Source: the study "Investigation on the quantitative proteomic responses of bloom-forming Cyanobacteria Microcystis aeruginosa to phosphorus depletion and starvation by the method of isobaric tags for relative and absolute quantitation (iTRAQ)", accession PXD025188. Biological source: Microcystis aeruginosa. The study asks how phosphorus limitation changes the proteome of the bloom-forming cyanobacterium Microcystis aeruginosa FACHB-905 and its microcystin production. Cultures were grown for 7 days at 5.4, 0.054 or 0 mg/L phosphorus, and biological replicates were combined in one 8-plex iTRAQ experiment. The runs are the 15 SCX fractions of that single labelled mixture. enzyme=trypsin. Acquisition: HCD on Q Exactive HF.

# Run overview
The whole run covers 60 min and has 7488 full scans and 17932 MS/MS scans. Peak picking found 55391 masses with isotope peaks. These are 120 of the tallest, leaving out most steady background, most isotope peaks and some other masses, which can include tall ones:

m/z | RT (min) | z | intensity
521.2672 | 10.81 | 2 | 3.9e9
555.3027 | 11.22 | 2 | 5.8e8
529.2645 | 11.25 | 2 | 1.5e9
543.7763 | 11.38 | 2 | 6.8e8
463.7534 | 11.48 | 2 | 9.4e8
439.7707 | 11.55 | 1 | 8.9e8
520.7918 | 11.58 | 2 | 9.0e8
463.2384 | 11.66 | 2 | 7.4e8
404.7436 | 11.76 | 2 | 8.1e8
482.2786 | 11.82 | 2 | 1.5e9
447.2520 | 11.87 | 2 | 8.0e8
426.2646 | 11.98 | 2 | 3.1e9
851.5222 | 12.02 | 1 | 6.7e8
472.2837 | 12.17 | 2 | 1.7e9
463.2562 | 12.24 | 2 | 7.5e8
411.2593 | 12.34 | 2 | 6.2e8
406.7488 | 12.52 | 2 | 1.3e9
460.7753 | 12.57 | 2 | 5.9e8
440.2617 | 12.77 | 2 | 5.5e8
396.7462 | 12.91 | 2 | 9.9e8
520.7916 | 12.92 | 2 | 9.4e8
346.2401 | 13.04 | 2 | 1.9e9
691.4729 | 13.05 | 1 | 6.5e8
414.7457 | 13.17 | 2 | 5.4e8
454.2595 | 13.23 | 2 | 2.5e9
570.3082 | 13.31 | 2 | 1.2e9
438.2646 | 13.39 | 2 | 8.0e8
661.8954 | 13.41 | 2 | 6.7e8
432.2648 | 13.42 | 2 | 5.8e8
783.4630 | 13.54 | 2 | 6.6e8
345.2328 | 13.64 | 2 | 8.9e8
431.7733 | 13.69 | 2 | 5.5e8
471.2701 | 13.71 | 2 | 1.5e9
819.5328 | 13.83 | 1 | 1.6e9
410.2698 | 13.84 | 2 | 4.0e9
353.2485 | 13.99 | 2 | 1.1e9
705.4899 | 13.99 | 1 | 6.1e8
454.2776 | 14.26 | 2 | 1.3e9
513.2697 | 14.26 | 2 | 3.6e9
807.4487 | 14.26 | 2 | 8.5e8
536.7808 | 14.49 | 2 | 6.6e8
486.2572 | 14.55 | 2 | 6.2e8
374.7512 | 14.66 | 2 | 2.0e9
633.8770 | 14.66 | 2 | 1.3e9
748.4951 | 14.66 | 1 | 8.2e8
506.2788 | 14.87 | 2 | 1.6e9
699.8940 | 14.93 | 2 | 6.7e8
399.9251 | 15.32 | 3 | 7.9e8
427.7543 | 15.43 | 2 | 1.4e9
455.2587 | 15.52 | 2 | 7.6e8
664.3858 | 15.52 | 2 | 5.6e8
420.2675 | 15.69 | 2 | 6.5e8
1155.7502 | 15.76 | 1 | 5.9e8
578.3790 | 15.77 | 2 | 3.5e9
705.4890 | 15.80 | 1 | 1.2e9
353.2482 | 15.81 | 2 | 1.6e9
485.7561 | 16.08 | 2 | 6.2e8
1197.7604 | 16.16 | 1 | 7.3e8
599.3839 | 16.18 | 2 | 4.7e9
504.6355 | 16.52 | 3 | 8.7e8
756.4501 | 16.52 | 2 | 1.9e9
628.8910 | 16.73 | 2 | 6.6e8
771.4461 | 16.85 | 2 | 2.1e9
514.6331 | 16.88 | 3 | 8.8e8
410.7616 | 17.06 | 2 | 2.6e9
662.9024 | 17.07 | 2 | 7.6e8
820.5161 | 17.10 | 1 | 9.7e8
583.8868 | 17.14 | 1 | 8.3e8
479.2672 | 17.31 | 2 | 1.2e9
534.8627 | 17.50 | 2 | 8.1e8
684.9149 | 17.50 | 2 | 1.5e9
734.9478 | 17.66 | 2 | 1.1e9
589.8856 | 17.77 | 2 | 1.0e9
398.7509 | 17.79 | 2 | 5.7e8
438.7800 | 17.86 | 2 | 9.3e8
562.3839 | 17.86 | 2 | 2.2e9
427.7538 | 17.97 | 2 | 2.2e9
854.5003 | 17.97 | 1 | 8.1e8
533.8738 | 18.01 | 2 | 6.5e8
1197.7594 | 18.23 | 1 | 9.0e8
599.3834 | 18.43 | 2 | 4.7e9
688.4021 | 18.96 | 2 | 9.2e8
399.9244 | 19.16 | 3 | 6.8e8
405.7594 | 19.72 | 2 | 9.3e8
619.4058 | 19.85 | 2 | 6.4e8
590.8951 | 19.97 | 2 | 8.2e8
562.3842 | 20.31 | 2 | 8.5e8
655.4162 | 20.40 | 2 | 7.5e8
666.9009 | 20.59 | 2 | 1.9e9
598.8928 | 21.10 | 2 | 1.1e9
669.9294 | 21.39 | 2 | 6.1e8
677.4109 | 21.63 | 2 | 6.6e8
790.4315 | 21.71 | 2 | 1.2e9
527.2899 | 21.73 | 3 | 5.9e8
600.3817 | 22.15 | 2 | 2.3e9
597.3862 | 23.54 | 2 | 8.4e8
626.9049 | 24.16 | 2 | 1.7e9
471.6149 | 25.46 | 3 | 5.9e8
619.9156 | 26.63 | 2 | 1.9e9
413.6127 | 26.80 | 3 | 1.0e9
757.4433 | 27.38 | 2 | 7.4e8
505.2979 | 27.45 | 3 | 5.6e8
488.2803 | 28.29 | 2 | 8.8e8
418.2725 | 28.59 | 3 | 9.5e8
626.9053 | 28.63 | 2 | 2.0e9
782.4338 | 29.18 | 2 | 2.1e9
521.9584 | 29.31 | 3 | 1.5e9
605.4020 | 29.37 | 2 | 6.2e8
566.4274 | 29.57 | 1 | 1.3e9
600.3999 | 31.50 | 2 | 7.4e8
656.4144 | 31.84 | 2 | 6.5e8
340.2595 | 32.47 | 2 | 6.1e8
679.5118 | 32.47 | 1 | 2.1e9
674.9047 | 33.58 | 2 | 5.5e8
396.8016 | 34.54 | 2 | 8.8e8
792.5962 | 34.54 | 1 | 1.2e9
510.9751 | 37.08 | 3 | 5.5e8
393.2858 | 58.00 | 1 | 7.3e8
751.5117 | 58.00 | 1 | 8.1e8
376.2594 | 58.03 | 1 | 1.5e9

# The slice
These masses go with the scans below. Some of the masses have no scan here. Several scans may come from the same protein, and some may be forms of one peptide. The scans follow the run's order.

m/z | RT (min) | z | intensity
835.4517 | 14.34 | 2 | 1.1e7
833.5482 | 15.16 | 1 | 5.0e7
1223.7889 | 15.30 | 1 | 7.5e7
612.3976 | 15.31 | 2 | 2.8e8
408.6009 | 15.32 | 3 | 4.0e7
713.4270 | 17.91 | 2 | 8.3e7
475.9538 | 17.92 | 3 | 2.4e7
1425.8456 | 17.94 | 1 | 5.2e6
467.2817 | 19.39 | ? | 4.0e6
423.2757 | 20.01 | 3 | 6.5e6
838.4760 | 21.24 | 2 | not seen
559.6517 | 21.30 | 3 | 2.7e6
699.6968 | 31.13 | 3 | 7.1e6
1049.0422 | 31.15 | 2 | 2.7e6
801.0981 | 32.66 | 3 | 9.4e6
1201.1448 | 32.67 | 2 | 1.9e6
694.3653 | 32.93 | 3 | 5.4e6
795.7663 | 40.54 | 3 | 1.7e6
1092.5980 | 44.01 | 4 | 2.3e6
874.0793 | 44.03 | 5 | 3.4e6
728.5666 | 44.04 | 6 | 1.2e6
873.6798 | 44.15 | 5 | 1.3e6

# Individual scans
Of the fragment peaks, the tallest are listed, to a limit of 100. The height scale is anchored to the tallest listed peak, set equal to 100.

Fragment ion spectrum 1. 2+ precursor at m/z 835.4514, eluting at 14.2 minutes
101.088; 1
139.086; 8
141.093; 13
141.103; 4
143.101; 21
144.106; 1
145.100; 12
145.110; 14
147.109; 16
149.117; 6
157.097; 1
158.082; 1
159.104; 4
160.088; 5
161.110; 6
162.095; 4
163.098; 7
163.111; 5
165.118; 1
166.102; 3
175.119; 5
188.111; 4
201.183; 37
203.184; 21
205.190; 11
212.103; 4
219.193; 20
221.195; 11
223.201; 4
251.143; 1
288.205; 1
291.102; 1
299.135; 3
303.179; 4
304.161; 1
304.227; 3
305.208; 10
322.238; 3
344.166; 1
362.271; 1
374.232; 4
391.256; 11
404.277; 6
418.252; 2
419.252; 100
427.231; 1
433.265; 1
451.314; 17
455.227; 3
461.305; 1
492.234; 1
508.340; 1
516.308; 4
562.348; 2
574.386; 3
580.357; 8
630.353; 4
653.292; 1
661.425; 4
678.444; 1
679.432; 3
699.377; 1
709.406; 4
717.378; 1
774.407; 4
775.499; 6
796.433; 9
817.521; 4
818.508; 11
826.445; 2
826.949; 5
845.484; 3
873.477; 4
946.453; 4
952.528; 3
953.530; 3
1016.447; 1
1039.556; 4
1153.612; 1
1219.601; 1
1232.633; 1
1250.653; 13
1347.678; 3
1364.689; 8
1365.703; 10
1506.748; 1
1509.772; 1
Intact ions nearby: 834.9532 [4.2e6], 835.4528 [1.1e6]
Assignment: [+304.2054]-NPNSGVSEEK[+304.2054] isolated at M+1 (very strong, 99%)
Protein: Glycogen operon protein GlgX homolog (MAE_35070, B0JMP4)
Peaks accounted for: internal PNS at 299.135 | a1 at 391.256 | b1 at 419.252 | y1 at 451.314 | internal PNSGV at 455.227 | b2 at 516.308 | y2-H2O at 562.348 | y2 at 580.357 | b3 at 630.353 | b4-H2O at 699.377 | y3 at 709.406 | b4 at 717.378 | b5 at 774.407 | y4 at 796.433 | parent-NH3(2+) at 826.445 | parent-NH3(2+) iso1 at 826.949 | b6 at 873.477 | y6 at 952.528 | y6 iso1 at 953.530 | y7 at 1039.556 | y8 at 1153.612 | y9-H2O at 1232.633 | y9 at 1250.653

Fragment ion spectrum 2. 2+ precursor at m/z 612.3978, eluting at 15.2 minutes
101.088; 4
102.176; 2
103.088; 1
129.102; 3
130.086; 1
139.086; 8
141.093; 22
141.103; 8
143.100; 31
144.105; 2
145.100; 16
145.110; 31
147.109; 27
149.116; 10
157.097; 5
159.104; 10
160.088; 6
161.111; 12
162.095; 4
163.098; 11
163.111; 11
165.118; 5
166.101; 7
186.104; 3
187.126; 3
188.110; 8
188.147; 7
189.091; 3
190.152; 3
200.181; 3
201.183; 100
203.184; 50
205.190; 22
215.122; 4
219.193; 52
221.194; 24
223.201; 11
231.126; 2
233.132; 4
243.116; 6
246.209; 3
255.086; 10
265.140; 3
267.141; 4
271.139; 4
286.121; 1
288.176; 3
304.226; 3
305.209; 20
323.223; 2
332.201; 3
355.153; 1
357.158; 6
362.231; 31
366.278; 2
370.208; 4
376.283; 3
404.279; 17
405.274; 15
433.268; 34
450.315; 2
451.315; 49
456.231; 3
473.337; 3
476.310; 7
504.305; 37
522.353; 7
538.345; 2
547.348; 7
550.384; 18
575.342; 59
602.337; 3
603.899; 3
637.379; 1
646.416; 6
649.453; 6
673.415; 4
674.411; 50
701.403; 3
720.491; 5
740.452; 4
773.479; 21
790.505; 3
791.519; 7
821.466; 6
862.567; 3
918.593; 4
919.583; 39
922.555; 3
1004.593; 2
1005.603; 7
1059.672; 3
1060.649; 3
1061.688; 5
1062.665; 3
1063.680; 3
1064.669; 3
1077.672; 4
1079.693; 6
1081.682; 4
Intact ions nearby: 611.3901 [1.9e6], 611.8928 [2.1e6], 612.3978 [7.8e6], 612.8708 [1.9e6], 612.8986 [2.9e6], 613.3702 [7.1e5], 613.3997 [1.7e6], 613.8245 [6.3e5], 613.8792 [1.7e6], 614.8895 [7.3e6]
Assignment: [+304.2054]-GAAAVVK[+304.2054] (very strong, 98%)
Protein: Lipoprotein (MAE_45790, B0JUF3)
Peaks accounted for: intact tag at 305.209 | b1 at 362.231 | a2 at 405.274 | b2 at 433.268 | y1 at 451.315 | a3 at 476.310 | b3 at 504.305 | a4 at 547.348 | y2 at 550.384 | b4 at 575.342 | a5 at 646.416 | y3 at 649.453 | b5 at 674.411 | y4 at 720.491 | b6 at 773.479 | y5 at 791.519 | y6 at 862.567

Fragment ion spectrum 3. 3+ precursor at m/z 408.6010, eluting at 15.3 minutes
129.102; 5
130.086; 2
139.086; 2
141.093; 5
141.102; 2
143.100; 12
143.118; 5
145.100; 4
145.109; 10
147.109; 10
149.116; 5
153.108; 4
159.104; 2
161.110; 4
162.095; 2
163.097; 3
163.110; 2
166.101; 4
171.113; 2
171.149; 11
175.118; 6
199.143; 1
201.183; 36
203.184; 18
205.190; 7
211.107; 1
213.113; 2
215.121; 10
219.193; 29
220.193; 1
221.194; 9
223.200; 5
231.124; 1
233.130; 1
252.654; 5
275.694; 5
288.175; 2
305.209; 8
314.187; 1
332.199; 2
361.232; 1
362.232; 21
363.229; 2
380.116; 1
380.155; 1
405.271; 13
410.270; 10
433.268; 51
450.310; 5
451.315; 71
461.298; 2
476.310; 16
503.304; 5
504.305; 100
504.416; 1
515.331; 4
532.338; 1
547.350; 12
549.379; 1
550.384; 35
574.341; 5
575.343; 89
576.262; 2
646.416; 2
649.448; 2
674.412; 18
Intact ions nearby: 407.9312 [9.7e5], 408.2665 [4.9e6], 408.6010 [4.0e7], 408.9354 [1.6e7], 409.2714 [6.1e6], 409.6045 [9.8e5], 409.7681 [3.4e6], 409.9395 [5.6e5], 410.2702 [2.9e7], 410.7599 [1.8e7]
Same neutral mass as scan 2, at another charge and at about the same time. The peaks in common include scan 2's b1, b2, b3, b4, b5, y1, y2 and y3.
Assignment: [+304.2054]-GAAAVVK[+304.2054] (very strong, 98%)
Protein: Lipoprotein (MAE_45790, B0JUF3)
Peaks accounted for: internal AV-CO at 143.118 | internal AV at 171.113 | internal VV-CO at 171.149 | internal VV at 199.143 | y2(2+) at 275.694 | intact tag at 305.209 | b1 at 362.232 | a2 at 405.271 | b2 at 433.268 | y1 at 451.315 | a3 at 476.310 | b3 at 504.305 | a4 at 547.350 | y2 at 550.384 | b4 at 575.343 | a5 at 646.416 | y3 at 649.448 | b5 at 674.412

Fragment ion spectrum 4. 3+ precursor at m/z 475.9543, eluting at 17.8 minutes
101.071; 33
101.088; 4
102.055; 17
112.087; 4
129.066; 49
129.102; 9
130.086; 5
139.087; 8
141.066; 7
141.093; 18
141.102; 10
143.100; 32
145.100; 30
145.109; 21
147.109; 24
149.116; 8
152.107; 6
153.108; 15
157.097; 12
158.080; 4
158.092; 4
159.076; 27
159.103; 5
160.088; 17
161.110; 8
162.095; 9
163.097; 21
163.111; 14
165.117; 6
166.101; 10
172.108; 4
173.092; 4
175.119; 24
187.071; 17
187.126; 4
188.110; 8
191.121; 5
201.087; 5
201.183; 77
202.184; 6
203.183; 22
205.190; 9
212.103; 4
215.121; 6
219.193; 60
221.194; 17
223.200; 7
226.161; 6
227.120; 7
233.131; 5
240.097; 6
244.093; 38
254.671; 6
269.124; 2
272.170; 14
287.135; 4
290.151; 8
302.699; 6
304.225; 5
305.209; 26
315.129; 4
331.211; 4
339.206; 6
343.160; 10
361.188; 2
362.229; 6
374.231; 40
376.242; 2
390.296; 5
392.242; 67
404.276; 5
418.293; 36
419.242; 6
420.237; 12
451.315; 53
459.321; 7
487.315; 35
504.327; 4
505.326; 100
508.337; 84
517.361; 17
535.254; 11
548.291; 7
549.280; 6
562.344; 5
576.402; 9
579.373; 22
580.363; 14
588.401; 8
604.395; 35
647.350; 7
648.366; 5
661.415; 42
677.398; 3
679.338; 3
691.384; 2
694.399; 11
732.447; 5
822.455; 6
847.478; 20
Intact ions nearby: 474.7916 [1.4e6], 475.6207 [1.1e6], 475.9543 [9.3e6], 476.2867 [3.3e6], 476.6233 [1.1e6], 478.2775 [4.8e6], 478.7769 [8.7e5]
Assignment: [+304.2054]-SLVGADAGK[+304.2054] (very strong, 99%)
Protein: Allophycocyanin beta subunit (apcB, B0JRU8)
Peaks accounted for: y1(2+) at 226.161 | internal GAD at 244.093 | y2(2+) at 254.671 | intact tag at 305.209 | internal GADA at 315.129 | internal VGAD at 343.160 | b1 at 392.242 | y1 at 451.315 | b2-H2O at 487.315 | b2 at 505.326 | y2 at 508.337 | y3-NH3 at 562.344 | a3 at 576.402 | y3 at 579.373 | b3 at 604.395 | b4 at 661.415 | y4 at 694.399 | b5 at 732.447 | y6 at 822.455 | b6 at 847.478

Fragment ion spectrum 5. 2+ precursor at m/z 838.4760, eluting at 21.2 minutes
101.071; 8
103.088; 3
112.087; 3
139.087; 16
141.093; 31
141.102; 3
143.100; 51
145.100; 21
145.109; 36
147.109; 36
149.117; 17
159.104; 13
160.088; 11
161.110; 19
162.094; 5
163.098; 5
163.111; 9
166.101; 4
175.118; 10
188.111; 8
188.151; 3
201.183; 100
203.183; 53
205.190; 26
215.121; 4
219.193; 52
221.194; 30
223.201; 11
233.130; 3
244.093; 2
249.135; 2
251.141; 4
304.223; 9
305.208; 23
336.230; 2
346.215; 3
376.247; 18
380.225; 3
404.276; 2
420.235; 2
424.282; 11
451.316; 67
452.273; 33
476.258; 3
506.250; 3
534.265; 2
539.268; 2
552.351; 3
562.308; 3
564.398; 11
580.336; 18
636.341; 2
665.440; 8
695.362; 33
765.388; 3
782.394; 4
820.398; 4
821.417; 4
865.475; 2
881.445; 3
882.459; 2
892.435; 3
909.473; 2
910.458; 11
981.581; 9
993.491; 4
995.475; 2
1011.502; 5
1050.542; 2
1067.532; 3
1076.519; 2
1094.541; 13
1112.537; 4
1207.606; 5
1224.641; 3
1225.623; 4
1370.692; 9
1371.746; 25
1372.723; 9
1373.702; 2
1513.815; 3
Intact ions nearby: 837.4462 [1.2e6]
Assignment: [+304.2054]-FQDSQTTIK[+304.2054] (very strong, 99%)
Protein: Lipoprotein (MAE_45790, B0JUF3)
Peaks accounted for: Q immonium at 101.071 | intact tag at 305.208 | a1 at 424.282 | y1 at 451.316 | b1 at 452.273 | a2 at 552.351 | y2 at 564.398 | b2 at 580.336 | y3 at 665.440 | b3 at 695.362 | b4 at 782.394 | a5 at 882.459 | b5-H2O at 892.435 | b5 at 910.458 | y6 at 981.581 | b6-H2O at 993.491 | b6 at 1011.502 | b7-H2O at 1094.541 | b7 at 1112.537 | b8-H2O at 1207.606 | b8 at 1225.623

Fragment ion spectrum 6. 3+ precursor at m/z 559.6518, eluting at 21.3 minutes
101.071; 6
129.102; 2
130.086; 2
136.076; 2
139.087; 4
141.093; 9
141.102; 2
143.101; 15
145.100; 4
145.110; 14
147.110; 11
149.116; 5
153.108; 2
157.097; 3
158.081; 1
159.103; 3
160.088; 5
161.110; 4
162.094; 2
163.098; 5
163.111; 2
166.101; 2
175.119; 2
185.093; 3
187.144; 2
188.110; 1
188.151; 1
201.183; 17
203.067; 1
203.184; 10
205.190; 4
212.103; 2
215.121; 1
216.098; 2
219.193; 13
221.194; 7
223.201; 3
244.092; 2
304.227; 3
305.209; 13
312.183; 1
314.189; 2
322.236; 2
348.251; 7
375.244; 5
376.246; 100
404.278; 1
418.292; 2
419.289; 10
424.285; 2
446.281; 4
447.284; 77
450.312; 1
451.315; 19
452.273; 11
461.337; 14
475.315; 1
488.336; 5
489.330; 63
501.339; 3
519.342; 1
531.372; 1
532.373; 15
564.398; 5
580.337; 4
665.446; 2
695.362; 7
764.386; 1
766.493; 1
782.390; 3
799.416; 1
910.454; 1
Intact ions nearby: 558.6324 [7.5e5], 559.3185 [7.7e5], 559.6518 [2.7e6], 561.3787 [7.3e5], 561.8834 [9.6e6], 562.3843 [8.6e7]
Assignment: [+304.2054]-FQDSQTTIK[+304.2054] isolated at M+1 (strong, 90%)
Protein: Lipoprotein (MAE_45790, B0JUF3)
Peaks accounted for: Q immonium at 101.071 | intact tag at 305.209 | a1 at 424.285 | y1 at 451.315 | b1 at 452.273 | y2 at 564.398 | b2 at 580.337 | y3 at 665.446 | b3 at 695.362 | b4-H2O at 764.386 | y4 at 766.493 | b4 at 782.390 | b5 at 910.454

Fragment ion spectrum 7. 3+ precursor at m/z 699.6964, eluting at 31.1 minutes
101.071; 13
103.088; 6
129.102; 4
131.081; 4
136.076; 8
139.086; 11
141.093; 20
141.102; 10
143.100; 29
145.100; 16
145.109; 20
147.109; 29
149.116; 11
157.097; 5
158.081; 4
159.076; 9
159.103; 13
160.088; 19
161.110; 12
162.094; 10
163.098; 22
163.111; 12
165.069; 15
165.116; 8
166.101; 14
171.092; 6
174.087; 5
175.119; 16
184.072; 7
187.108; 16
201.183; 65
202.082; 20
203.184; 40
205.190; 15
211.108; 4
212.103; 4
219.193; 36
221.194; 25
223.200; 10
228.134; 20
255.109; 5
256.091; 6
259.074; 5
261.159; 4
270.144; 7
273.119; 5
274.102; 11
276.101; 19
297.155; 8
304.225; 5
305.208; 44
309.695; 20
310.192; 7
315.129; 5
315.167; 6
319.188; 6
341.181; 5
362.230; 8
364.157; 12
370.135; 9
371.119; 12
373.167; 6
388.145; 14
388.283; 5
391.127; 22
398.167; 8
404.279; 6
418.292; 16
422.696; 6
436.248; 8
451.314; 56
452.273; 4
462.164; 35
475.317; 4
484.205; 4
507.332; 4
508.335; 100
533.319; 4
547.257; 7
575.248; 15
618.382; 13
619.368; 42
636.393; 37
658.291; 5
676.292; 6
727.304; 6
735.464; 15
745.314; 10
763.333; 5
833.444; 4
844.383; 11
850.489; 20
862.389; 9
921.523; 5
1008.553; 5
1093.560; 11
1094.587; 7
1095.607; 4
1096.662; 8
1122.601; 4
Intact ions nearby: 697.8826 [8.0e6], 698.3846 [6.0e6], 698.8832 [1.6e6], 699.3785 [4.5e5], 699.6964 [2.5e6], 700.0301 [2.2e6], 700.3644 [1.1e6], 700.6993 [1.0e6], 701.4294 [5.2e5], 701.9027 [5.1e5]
Assignment: M[+15.9949]QDAITSVINSADVQGK[+304.2054] (very strong, 99%)
Protein: Allophycocyanin beta subunit (apcB, B0JRU8)
Peaks accounted for: Q immonium at 101.071 | b2-CH4SO at 212.103 | internal NSA-H2O at 255.109 | internal SAD-H2O at 256.091 | b2-NH3 at 259.074 | internal NSA at 273.119 | internal SAD at 274.102 | b2 at 276.101 | internal INS-H2O at 297.155 | y3-NH3(2+) at 310.192 | internal QDA at 315.129 | internal INS at 315.167 | internal SADV at 373.167 | internal NSAD at 388.145 | b3 at 391.127 | b4-CH4SO at 398.167 | y1 at 451.314 | b4 at 462.164 | y2 at 508.335 | b5 at 575.248 | y3-H2O at 618.382 | y3-NH3 at 619.368 | y3 at 636.393 | b6-H2O at 658.291 | b6 at 676.292 | y4 at 735.464 | b7-H2O at 745.314 | b7 at 763.333 | b8-H2O at 844.383 | y5 at 850.489 | b8 at 862.389 | y6 at 921.523 | y7 at 1008.553 | y8 at 1122.601

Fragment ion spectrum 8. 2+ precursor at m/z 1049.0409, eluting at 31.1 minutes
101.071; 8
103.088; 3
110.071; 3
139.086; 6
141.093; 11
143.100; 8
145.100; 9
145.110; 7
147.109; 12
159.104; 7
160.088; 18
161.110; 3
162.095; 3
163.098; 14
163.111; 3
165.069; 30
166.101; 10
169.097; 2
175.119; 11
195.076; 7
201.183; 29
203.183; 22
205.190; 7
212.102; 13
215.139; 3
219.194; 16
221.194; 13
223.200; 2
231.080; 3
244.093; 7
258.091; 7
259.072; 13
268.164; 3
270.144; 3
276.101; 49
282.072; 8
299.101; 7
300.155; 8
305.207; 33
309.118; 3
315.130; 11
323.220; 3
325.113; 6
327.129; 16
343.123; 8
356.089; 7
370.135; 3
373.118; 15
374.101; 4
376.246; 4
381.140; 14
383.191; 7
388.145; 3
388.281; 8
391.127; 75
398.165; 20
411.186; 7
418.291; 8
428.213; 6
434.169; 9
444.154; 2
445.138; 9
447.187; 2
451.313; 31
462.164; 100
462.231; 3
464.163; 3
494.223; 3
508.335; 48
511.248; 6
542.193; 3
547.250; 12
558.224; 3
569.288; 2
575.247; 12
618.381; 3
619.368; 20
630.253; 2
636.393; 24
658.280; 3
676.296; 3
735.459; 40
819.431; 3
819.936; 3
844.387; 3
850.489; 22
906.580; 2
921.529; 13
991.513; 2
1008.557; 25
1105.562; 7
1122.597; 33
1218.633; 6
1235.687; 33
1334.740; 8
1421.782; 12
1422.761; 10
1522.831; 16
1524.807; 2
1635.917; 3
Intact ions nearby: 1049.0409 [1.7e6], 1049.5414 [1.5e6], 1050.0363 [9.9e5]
Same neutral mass as scan 7, in a different charge state and at about the same time. The peaks in common include that scan's y1, y2, y3, y4, y5, y6, y7 and y8.
Assignment: M[+15.9949]QDAITSVINSADVQGK[+304.2054] (very strong, 99%)
Protein: Allophycocyanin beta subunit (apcB, B0JRU8)
Peaks accounted for: Q immonium at 101.071 | b2-CH4SO at 212.102 | internal IT at 215.139 | internal QD at 244.093 | b2-H2O at 258.091 | b2-NH3 at 259.072 | b2 at 276.101 | internal DAI at 300.155 | internal QDA at 315.130 | b3-CH4SO at 327.129 | b3-H2O at 373.118 | b3-NH3 at 374.101 | internal NSAD at 388.145 | b3 at 391.127 | b4-CH4SO at 398.165 | internal QDAI at 428.213 | a4 at 434.169 | b4-H2O at 444.154 | b4-NH3 at 445.138 | y1 at 451.313 | b4 at 462.164 | y2 at 508.335 | b5-CH4SO at 511.248 | a5 at 547.250 | b5-NH3 at 558.224 | b5 at 575.247 | y3-H2O at 618.381 | y3-NH3 at 619.368 | y3 at 636.393 | b6-H2O at 658.280 | b6 at 676.296 | y4 at 735.459 | b8-H2O at 844.387 | y5 at 850.489 | y6 at 921.529 | y7-NH3 at 991.513 | y7 at 1008.557 | y8-NH3 at 1105.562 | y8 at 1122.597 | y9 at 1235.687 | y10 at 1334.740 | y11 at 1421.782 | y12 at 1522.831 | y13 at 1635.917

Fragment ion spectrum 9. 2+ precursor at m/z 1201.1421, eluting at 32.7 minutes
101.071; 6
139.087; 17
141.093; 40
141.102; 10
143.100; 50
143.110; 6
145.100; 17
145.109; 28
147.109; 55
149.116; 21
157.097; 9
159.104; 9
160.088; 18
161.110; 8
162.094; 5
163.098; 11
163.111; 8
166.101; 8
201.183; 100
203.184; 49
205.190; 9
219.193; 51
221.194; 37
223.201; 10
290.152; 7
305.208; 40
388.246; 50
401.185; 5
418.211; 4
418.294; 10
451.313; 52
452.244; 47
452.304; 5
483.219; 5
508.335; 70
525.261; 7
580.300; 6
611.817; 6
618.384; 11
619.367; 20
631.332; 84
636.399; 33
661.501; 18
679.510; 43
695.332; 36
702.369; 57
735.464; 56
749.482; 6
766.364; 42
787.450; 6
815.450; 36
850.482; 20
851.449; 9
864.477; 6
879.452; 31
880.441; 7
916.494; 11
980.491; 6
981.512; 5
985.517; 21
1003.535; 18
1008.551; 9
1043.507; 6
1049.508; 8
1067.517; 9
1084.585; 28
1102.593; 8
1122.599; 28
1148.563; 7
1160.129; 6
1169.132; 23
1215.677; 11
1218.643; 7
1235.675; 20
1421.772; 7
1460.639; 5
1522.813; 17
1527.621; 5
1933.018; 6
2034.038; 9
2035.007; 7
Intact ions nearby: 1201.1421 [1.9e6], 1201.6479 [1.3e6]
Against scan 7, the neutral mass is about 304.20 Da heavier. Recurring here: that scan's y1, y2, y3, y4, y5, y7 and y8. Moved by the same mass: that scan's b2 to 580.300, b3 to 695.332, b4 to 766.364, b5 to 879.452, b6 to 980.491.
Assignment: [+304.2054]-M[+15.9949]QDAITSVINSADVQGK[+304.2054] (very strong, 99%)
Protein: Allophycocyanin beta subunit (apcB, B0JRU8)
Peaks accounted for: Q immonium at 101.071 | intact tag at 305.208 | y1 at 451.313 | b1 at 452.244 | y2 at 508.335 | b2 at 580.300 | y3-H2O at 618.384 | y3-NH3 at 619.367 | b3-CH4SO at 631.332 | y3 at 636.399 | b3 at 695.332 | b4-CH4SO at 702.369 | y4 at 735.464 | b4 at 766.364 | b5-CH4SO at 815.450 | y5 at 850.482 | a5 at 851.449 | b5 at 879.452 | b6-CH4SO at 916.494 | b6 at 980.491 | y7 at 1008.551 | b7-H2O at 1049.508 | b7 at 1067.517 | b8-CH4SO at 1102.593 | y8 at 1122.599 | b8-H2O at 1148.563 | parent-CH4SO(2+) at 1169.132 | b9-CH4SO at 1215.677 | y9-NH3 at 1218.643 | y9 at 1235.675 | y11 at 1421.772 | y12 at 1522.813 | y16-NH3 at 1933.018

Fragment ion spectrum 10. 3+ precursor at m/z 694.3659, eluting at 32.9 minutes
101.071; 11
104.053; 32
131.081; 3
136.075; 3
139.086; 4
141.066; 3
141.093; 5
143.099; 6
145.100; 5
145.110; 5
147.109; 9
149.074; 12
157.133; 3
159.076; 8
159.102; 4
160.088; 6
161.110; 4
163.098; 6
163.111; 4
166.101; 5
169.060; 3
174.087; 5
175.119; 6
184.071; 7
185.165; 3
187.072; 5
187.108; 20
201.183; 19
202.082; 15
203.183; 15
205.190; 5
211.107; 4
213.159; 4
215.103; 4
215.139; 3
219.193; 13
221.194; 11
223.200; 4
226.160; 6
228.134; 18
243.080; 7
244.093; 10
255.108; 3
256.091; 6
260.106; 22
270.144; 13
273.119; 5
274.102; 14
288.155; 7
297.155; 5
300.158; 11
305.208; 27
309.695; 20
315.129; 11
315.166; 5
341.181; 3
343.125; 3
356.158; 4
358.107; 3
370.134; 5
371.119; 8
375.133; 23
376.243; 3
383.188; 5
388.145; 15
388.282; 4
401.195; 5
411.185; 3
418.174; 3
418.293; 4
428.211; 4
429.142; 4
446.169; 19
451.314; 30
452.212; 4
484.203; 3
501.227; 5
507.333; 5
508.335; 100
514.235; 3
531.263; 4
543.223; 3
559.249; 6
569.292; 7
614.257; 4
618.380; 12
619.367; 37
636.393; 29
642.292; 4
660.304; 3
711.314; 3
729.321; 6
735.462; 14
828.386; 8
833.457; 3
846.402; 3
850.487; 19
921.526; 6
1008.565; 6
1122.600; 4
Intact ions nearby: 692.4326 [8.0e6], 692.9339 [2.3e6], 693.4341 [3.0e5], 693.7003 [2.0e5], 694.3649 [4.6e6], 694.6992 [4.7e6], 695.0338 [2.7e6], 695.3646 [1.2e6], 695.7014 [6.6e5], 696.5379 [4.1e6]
Against scan 8, the neutral mass is about 15.99 Da lighter. Recurring here: scan 8's y1, y2, y3, y4, y5, y6, y7 and y8. Moved by the same mass: that scan's b2 to 260.106, b3 to 375.133, b4 to 446.169, b5 to 559.249, b6 to 660.304.
Assignment: MQDAITSVINSADVQGK[+304.2054] (very strong, 99%)
Protein: Allophycocyanin beta subunit (apcB, B0JRU8)
Peaks accounted for: Q immonium at 101.071 | M immonium at 104.053 | internal SA-CO at 131.081 | internal SA-H2O at 141.066 | internal SA at 159.076 | internal NS-CO at 174.087 | internal NS-H2O at 184.071 | internal VI-CO at 185.165 | internal DA at 187.072 | internal SV at 187.108 | internal NS at 202.082 | internal VI at 213.159 | internal DV at 215.103 | internal IT at 215.139 | y1(2+) at 226.160 | internal IN at 228.134 | b2-NH3 at 243.080 | internal QD at 244.093 | internal NSA-H2O at 255.108 | internal SAD-H2O at 256.091 | b2 at 260.106 | internal TSV-H2O at 270.144 | internal NSA at 273.119 | internal SAD at 274.102 | internal TSV at 288.155 | internal INS-H2O at 297.155 | internal QDA at 315.129 | internal INS at 315.166 | b3-NH3 at 358.107 | b3 at 375.133 | internal NSAD at 388.145 | a4 at 418.174 | internal QDAI at 428.211 | b4-NH3 at 429.142 | b4 at 446.169 | y1 at 451.314 | y2 at 508.335 | b5 at 559.249 | y3-H2O at 618.380 | y3-NH3 at 619.367 | y3 at 636.393 | b6-H2O at 642.292 | b6 at 660.304 | b7-H2O at 729.321 | y4 at 735.462 | b8-H2O at 828.386 | y5-NH3 at 833.457 | b8 at 846.402 | y5 at 850.487 | y6 at 921.526 | y7 at 1008.565 | y8 at 1122.600

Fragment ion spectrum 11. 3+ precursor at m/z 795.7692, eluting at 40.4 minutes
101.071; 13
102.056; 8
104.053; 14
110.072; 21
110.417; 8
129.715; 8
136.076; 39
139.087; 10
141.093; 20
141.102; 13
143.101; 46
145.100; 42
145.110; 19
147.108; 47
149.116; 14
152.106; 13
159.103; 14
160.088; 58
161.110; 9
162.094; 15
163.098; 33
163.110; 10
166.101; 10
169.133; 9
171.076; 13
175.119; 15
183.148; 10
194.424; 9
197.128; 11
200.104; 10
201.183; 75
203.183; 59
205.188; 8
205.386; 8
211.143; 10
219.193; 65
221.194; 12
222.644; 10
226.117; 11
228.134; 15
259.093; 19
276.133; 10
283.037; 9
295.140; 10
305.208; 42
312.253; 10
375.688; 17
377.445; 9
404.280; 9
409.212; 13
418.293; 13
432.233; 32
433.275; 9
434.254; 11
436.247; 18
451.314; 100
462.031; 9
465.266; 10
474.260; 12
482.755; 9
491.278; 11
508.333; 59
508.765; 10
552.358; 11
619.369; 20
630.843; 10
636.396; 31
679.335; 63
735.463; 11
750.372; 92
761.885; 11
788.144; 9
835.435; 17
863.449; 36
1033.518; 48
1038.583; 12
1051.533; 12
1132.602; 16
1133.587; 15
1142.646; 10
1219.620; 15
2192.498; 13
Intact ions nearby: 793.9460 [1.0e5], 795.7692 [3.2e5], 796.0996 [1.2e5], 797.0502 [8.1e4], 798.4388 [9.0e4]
Compared with scan 10, the neutral mass is about 304.21 Da heavier. Recurring here: that scan's y1, y2, y3 and y4. Moved by the same mass: scan 10's b3 to 679.335, b4 to 750.372, b5 to 863.449.
Assignment: [+304.2054]-MQDAITSVINSADVQGK[+304.2054] (very strong, 99%)
Protein: Allophycocyanin beta subunit (apcB, B0JRU8)
Peaks accounted for: Q immonium at 101.071 | M immonium at 104.053 | intact tag at 305.208 | b1 at 436.247 | y1 at 451.314 | y2 at 508.333 | y3-NH3 at 619.369 | y3 at 636.396 | b3 at 679.335 | y4 at 735.463 | b4 at 750.372 | b5 at 863.449 | b7-H2O at 1033.518 | b7 at 1051.533 | b8-H2O at 1132.602 | b8-NH3 at 1133.587

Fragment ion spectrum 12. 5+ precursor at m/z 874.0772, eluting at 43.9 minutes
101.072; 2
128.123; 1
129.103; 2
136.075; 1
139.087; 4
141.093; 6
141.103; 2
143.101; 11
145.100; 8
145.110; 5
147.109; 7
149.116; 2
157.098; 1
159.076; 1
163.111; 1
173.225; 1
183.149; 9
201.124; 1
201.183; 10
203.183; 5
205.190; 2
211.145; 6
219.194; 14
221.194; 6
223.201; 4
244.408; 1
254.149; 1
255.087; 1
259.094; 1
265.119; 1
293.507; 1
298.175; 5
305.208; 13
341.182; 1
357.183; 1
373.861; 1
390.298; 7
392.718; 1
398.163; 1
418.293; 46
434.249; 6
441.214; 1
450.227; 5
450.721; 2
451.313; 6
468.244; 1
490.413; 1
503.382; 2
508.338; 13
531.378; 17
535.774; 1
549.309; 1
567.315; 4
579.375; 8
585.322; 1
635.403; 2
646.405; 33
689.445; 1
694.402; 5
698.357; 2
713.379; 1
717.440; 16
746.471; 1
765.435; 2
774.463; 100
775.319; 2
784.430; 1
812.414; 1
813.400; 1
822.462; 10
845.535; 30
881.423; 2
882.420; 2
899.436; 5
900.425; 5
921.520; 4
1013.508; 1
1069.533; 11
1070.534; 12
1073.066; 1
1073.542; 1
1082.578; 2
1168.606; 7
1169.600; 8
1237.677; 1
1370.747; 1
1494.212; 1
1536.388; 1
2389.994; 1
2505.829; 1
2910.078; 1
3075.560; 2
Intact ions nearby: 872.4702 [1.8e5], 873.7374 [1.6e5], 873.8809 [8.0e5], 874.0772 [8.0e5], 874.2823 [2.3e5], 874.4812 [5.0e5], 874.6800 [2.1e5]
Assignment: [+304.2054]-ETYNSLGVPISSTVQAIQAM[+15.9949]K[+304.2054]EVTASLVGADAGK[+304.2054] isolated at M+2 (weak, 60%) / [+304.2054]-ETYNSLGVPISSTVQ[+0.9840]AIQAM[+15.9949]K[+304.2054]EVTASLVGADAGK[+304.2054] isolated at M+1 (very weak, 10%) / [+304.2054]-ETYNSLGVPISSTVQAIQ[+0.9840]AM[+15.9949]K[+304.2054]EVTASLVGADAGK[+304.2054] isolated at M+1 (very weak, 10%) / [+304.2054]-ETYN[+0.9840]SLGVPISSTVQAIQAM[+15.9949]K[+304.2054]EVTASLVGADAGK[+304.2054] isolated at M+1 (very weak, 5%)
A deamidated peptide is hard to tell from a heavier isotope of the unmodified one.
Protein: Allophycocyanin beta subunit (apcB, B0JRU8)
Fragments explained for the leading candidate: Q immonium at 101.072 | Y immonium at 136.075 | intact tag at 305.208 | b1 at 434.249 | y1 at 451.313 | y2 at 508.338 | y3 at 579.375 | y4 at 694.402 | b3 at 698.357 | y5 at 765.435 | b4 at 812.414 | y6 at 822.462 | b5-H2O at 881.423 | b5-NH3 at 882.420 | b5 at 899.436 | y7 at 921.520 | b7 at 1069.533 | b7 iso1 at 1070.534 | b8 at 1168.606 | b8 iso1 at 1169.600

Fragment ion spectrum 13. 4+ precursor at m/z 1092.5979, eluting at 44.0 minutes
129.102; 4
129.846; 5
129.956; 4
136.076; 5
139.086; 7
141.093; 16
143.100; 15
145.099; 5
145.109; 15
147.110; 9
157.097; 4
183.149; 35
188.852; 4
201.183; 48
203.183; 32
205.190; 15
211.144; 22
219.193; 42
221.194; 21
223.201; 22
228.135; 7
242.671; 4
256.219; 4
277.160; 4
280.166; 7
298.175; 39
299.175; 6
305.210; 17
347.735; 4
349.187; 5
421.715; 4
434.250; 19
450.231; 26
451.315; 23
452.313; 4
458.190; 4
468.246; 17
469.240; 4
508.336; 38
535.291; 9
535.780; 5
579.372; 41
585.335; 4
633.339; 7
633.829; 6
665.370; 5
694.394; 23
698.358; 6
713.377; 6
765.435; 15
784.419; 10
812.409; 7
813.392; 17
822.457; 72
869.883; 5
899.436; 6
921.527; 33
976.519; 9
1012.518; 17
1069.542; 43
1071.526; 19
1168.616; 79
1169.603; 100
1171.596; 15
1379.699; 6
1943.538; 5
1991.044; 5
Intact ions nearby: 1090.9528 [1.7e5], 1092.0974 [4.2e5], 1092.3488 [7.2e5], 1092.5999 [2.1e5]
Assignment: [+304.2054]-ETYNSLGVPISSTVQAIQAM[+15.9949]K[+304.2054]EVTASLVGADAGK[+304.2054] isolated at M+3 (moderate, 80%) / something else (very weak, 20%)
Protein: Allophycocyanin beta subunit (apcB, B0JRU8), if the peptide is right
Peaks accounted for: Y immonium at 136.076 | internal VGA at 228.135 | internal PIS-H2O at 280.166 | internal PIS at 298.175 | intact tag at 305.210 | b1 at 434.250 | y1 at 451.315 | y2 at 508.336 | y3 at 579.372 | y4 at 694.394 | b3 at 698.358 | y5 at 765.435 | b4 at 812.409 | y6 at 822.457 | b5 at 899.436 | y7 at 921.527 | b6 at 1012.518 | b7 at 1069.542 | b8 at 1168.616

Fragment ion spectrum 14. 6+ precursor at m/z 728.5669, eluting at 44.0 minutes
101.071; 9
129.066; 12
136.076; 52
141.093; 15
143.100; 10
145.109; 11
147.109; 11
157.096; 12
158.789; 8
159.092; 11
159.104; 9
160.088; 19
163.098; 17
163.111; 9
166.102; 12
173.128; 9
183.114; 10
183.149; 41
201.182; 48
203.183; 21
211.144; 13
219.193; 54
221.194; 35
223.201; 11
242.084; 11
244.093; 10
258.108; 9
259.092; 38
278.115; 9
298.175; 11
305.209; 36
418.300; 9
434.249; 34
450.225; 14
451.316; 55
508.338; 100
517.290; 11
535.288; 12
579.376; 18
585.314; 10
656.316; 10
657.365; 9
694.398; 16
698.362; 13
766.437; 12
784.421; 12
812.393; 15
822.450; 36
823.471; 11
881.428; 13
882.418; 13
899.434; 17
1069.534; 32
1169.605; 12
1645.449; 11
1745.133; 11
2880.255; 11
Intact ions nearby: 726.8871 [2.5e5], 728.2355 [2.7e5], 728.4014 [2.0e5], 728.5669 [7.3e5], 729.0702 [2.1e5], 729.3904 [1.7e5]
Assignment: [+304.2054]-ETYNSLGVPISSTVQAIQAM[+15.9949]K[+304.2054]EVTASLVGADAGK[+304.2054] isolated at M+2 (moderate, 80%) / [+304.2054]-ETYNSLGVPISSTVQ[+0.9840]AIQAM[+15.9949]K[+304.2054]EVTASLVGADAGK[+304.2054] isolated at M+1 (very weak, 5%) / [+304.2054]-ETYNSLGVPISSTVQAIQ[+0.9840]AM[+15.9949]K[+304.2054]EVTASLVGADAGK[+304.2054] isolated at M+1 (very weak, 5%)
A deamidated peptide is hard to tell from a heavier isotope of the unmodified one.
Protein: Allophycocyanin beta subunit (apcB, B0JRU8)
Fragments explained for the leading candidate: Q immonium at 101.071 | Y immonium at 136.076 | internal GAD at 244.093 | internal ADA at 258.108 | internal PIS at 298.175 | intact tag at 305.209 | b1 at 434.249 | y1 at 451.316 | y2 at 508.338 | b2-H2O at 517.290 | b2 at 535.288 | y3 at 579.376 | y4 at 694.398 | b3 at 698.362 | b4 at 812.393 | y6 at 822.450 | b5-H2O at 881.428 | b5-NH3 at 882.418 | b5 at 899.434 | b7 at 1069.534

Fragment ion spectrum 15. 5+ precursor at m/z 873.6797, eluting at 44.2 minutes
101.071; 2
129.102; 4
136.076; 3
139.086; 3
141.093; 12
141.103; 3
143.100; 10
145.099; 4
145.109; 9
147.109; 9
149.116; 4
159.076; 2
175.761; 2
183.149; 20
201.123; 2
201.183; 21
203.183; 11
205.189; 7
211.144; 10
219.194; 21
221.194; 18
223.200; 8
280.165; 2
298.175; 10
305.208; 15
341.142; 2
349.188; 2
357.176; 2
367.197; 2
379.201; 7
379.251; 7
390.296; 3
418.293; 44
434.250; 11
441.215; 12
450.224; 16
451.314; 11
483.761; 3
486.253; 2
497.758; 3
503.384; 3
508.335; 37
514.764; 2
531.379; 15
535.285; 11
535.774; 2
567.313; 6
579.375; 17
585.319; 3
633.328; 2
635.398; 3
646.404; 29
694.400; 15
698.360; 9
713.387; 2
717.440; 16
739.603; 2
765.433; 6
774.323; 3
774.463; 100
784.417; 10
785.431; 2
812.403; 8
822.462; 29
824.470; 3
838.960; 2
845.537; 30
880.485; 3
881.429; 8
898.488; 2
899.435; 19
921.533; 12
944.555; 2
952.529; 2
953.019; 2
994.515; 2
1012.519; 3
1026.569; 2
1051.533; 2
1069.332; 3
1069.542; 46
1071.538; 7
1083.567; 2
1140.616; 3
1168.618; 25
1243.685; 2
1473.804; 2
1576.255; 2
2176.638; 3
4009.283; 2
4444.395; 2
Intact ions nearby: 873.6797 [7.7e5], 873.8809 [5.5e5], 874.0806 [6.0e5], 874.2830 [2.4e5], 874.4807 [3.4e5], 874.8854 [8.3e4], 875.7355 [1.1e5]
Compared with scan 4, the neutral mass is about 2938.52 Da heavier. Recurring here: that scan's y1, y2, y3, y4 and y6.
Assignment: [+304.2054]-ETYNSLGVPISSTVQAIQAM[+15.9949]K[+304.2054]EVTASLVGADAGK[+304.2054] (strong, 90%)
Protein: Allophycocyanin beta subunit (apcB, B0JRU8)
Peaks accounted for: Q immonium at 101.071 | Y immonium at 136.076 | internal PIS-H2O at 280.165 | internal PIS at 298.175 | intact tag at 305.208 | b1 at 434.250 | y1 at 451.314 | internal PISST at 486.253 | y2 at 508.335 | y3 at 579.375 | internal PISSTV at 585.319 | y4 at 694.400 | b3 at 698.360 | y5 at 765.433 | b4 at 812.403 | y6 at 822.462 | b5-H2O at 881.429 | b5 at 899.435 | y7 at 921.533 | b6-H2O at 994.515 | b6 at 1012.519 | b7-H2O at 1051.533 | b7 at 1069.542 | a8 at 1140.616 | b8 at 1168.618

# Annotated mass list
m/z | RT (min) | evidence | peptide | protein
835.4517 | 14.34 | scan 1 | [+304.2054]-NPNSGVSEEK[+304.2054] isolated at M+1 | Glycogen operon protein GlgX homolog (B0JMP4)
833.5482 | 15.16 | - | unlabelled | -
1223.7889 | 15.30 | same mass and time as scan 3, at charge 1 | [+304.2054]-GAAAVVK[+304.2054] | Lipoprotein (B0JUF3)
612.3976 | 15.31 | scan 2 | [+304.2054]-GAAAVVK[+304.2054] | Lipoprotein (B0JUF3)
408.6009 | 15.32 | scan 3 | [+304.2054]-GAAAVVK[+304.2054] | Lipoprotein (B0JUF3)
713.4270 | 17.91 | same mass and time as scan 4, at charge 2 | [+304.2054]-SLVGADAGK[+304.2054] | apcB
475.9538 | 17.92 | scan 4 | [+304.2054]-SLVGADAGK[+304.2054] | apcB
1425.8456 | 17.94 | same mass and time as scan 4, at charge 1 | [+304.2054]-SLVGADAGK[+304.2054] | apcB
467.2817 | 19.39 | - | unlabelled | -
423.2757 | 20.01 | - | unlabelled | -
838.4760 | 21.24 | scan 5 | [+304.2054]-FQDSQTTIK[+304.2054] | Lipoprotein (B0JUF3)
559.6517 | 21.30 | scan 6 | [+304.2054]-FQDSQTTIK[+304.2054] isolated at M+1 | Lipoprotein (B0JUF3)
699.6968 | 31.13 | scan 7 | M[+15.9949]QDAITSVINSADVQGK[+304.2054] | apcB
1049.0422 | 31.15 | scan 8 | M[+15.9949]QDAITSVINSADVQGK[+304.2054] | apcB
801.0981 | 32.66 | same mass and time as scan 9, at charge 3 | [+304.2054]-M[+15.9949]QDAITSVINSADVQGK[+304.2054] | apcB
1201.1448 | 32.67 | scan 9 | [+304.2054]-M[+15.9949]QDAITSVINSADVQGK[+304.2054] | apcB
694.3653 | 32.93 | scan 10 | MQDAITSVINSADVQGK[+304.2054] | apcB
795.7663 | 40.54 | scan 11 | [+304.2054]-MQDAITSVINSADVQGK[+304.2054] | apcB
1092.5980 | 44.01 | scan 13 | [+304.2054]-ETYNSLGVPISSTVQAIQAM[+15.9949]K[+304.2054]EVTASLVGADAGK[+304.2054] isolated at M+3 (uncertain) | apcB, if the peptide is right
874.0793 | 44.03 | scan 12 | [+304.2054]-ETYNSLGVPISSTVQAIQAM[+15.9949]K[+304.2054]EVTASLVGADAGK[+304.2054] isolated at M+2 (uncertain) | apcB
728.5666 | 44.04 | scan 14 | [+304.2054]-ETYNSLGVPISSTVQAIQAM[+15.9949]K[+304.2054]EVTASLVGADAGK[+304.2054] isolated at M+2 (uncertain) | apcB
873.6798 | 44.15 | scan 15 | [+304.2054]-ETYNSLGVPISSTVQAIQAM[+15.9949]K[+304.2054]EVTASLVGADAGK[+304.2054] | apcB

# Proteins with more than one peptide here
- Scans 2, 3, 5 and 6: 2 peptides of Lipoprotein (MAE_45790, B0JUF3). These scans cover residues 41-47 and 107-115 of its 167 residues.
- Scans 4, 7, 8, 9, 10, 11, 12, 14 and 15: 3 peptides of Allophycocyanin beta subunit (apcB, B0JRU8). These scans cover residues 1-17 and 114-147 of its 161 residues. Scan 13 may belong here too.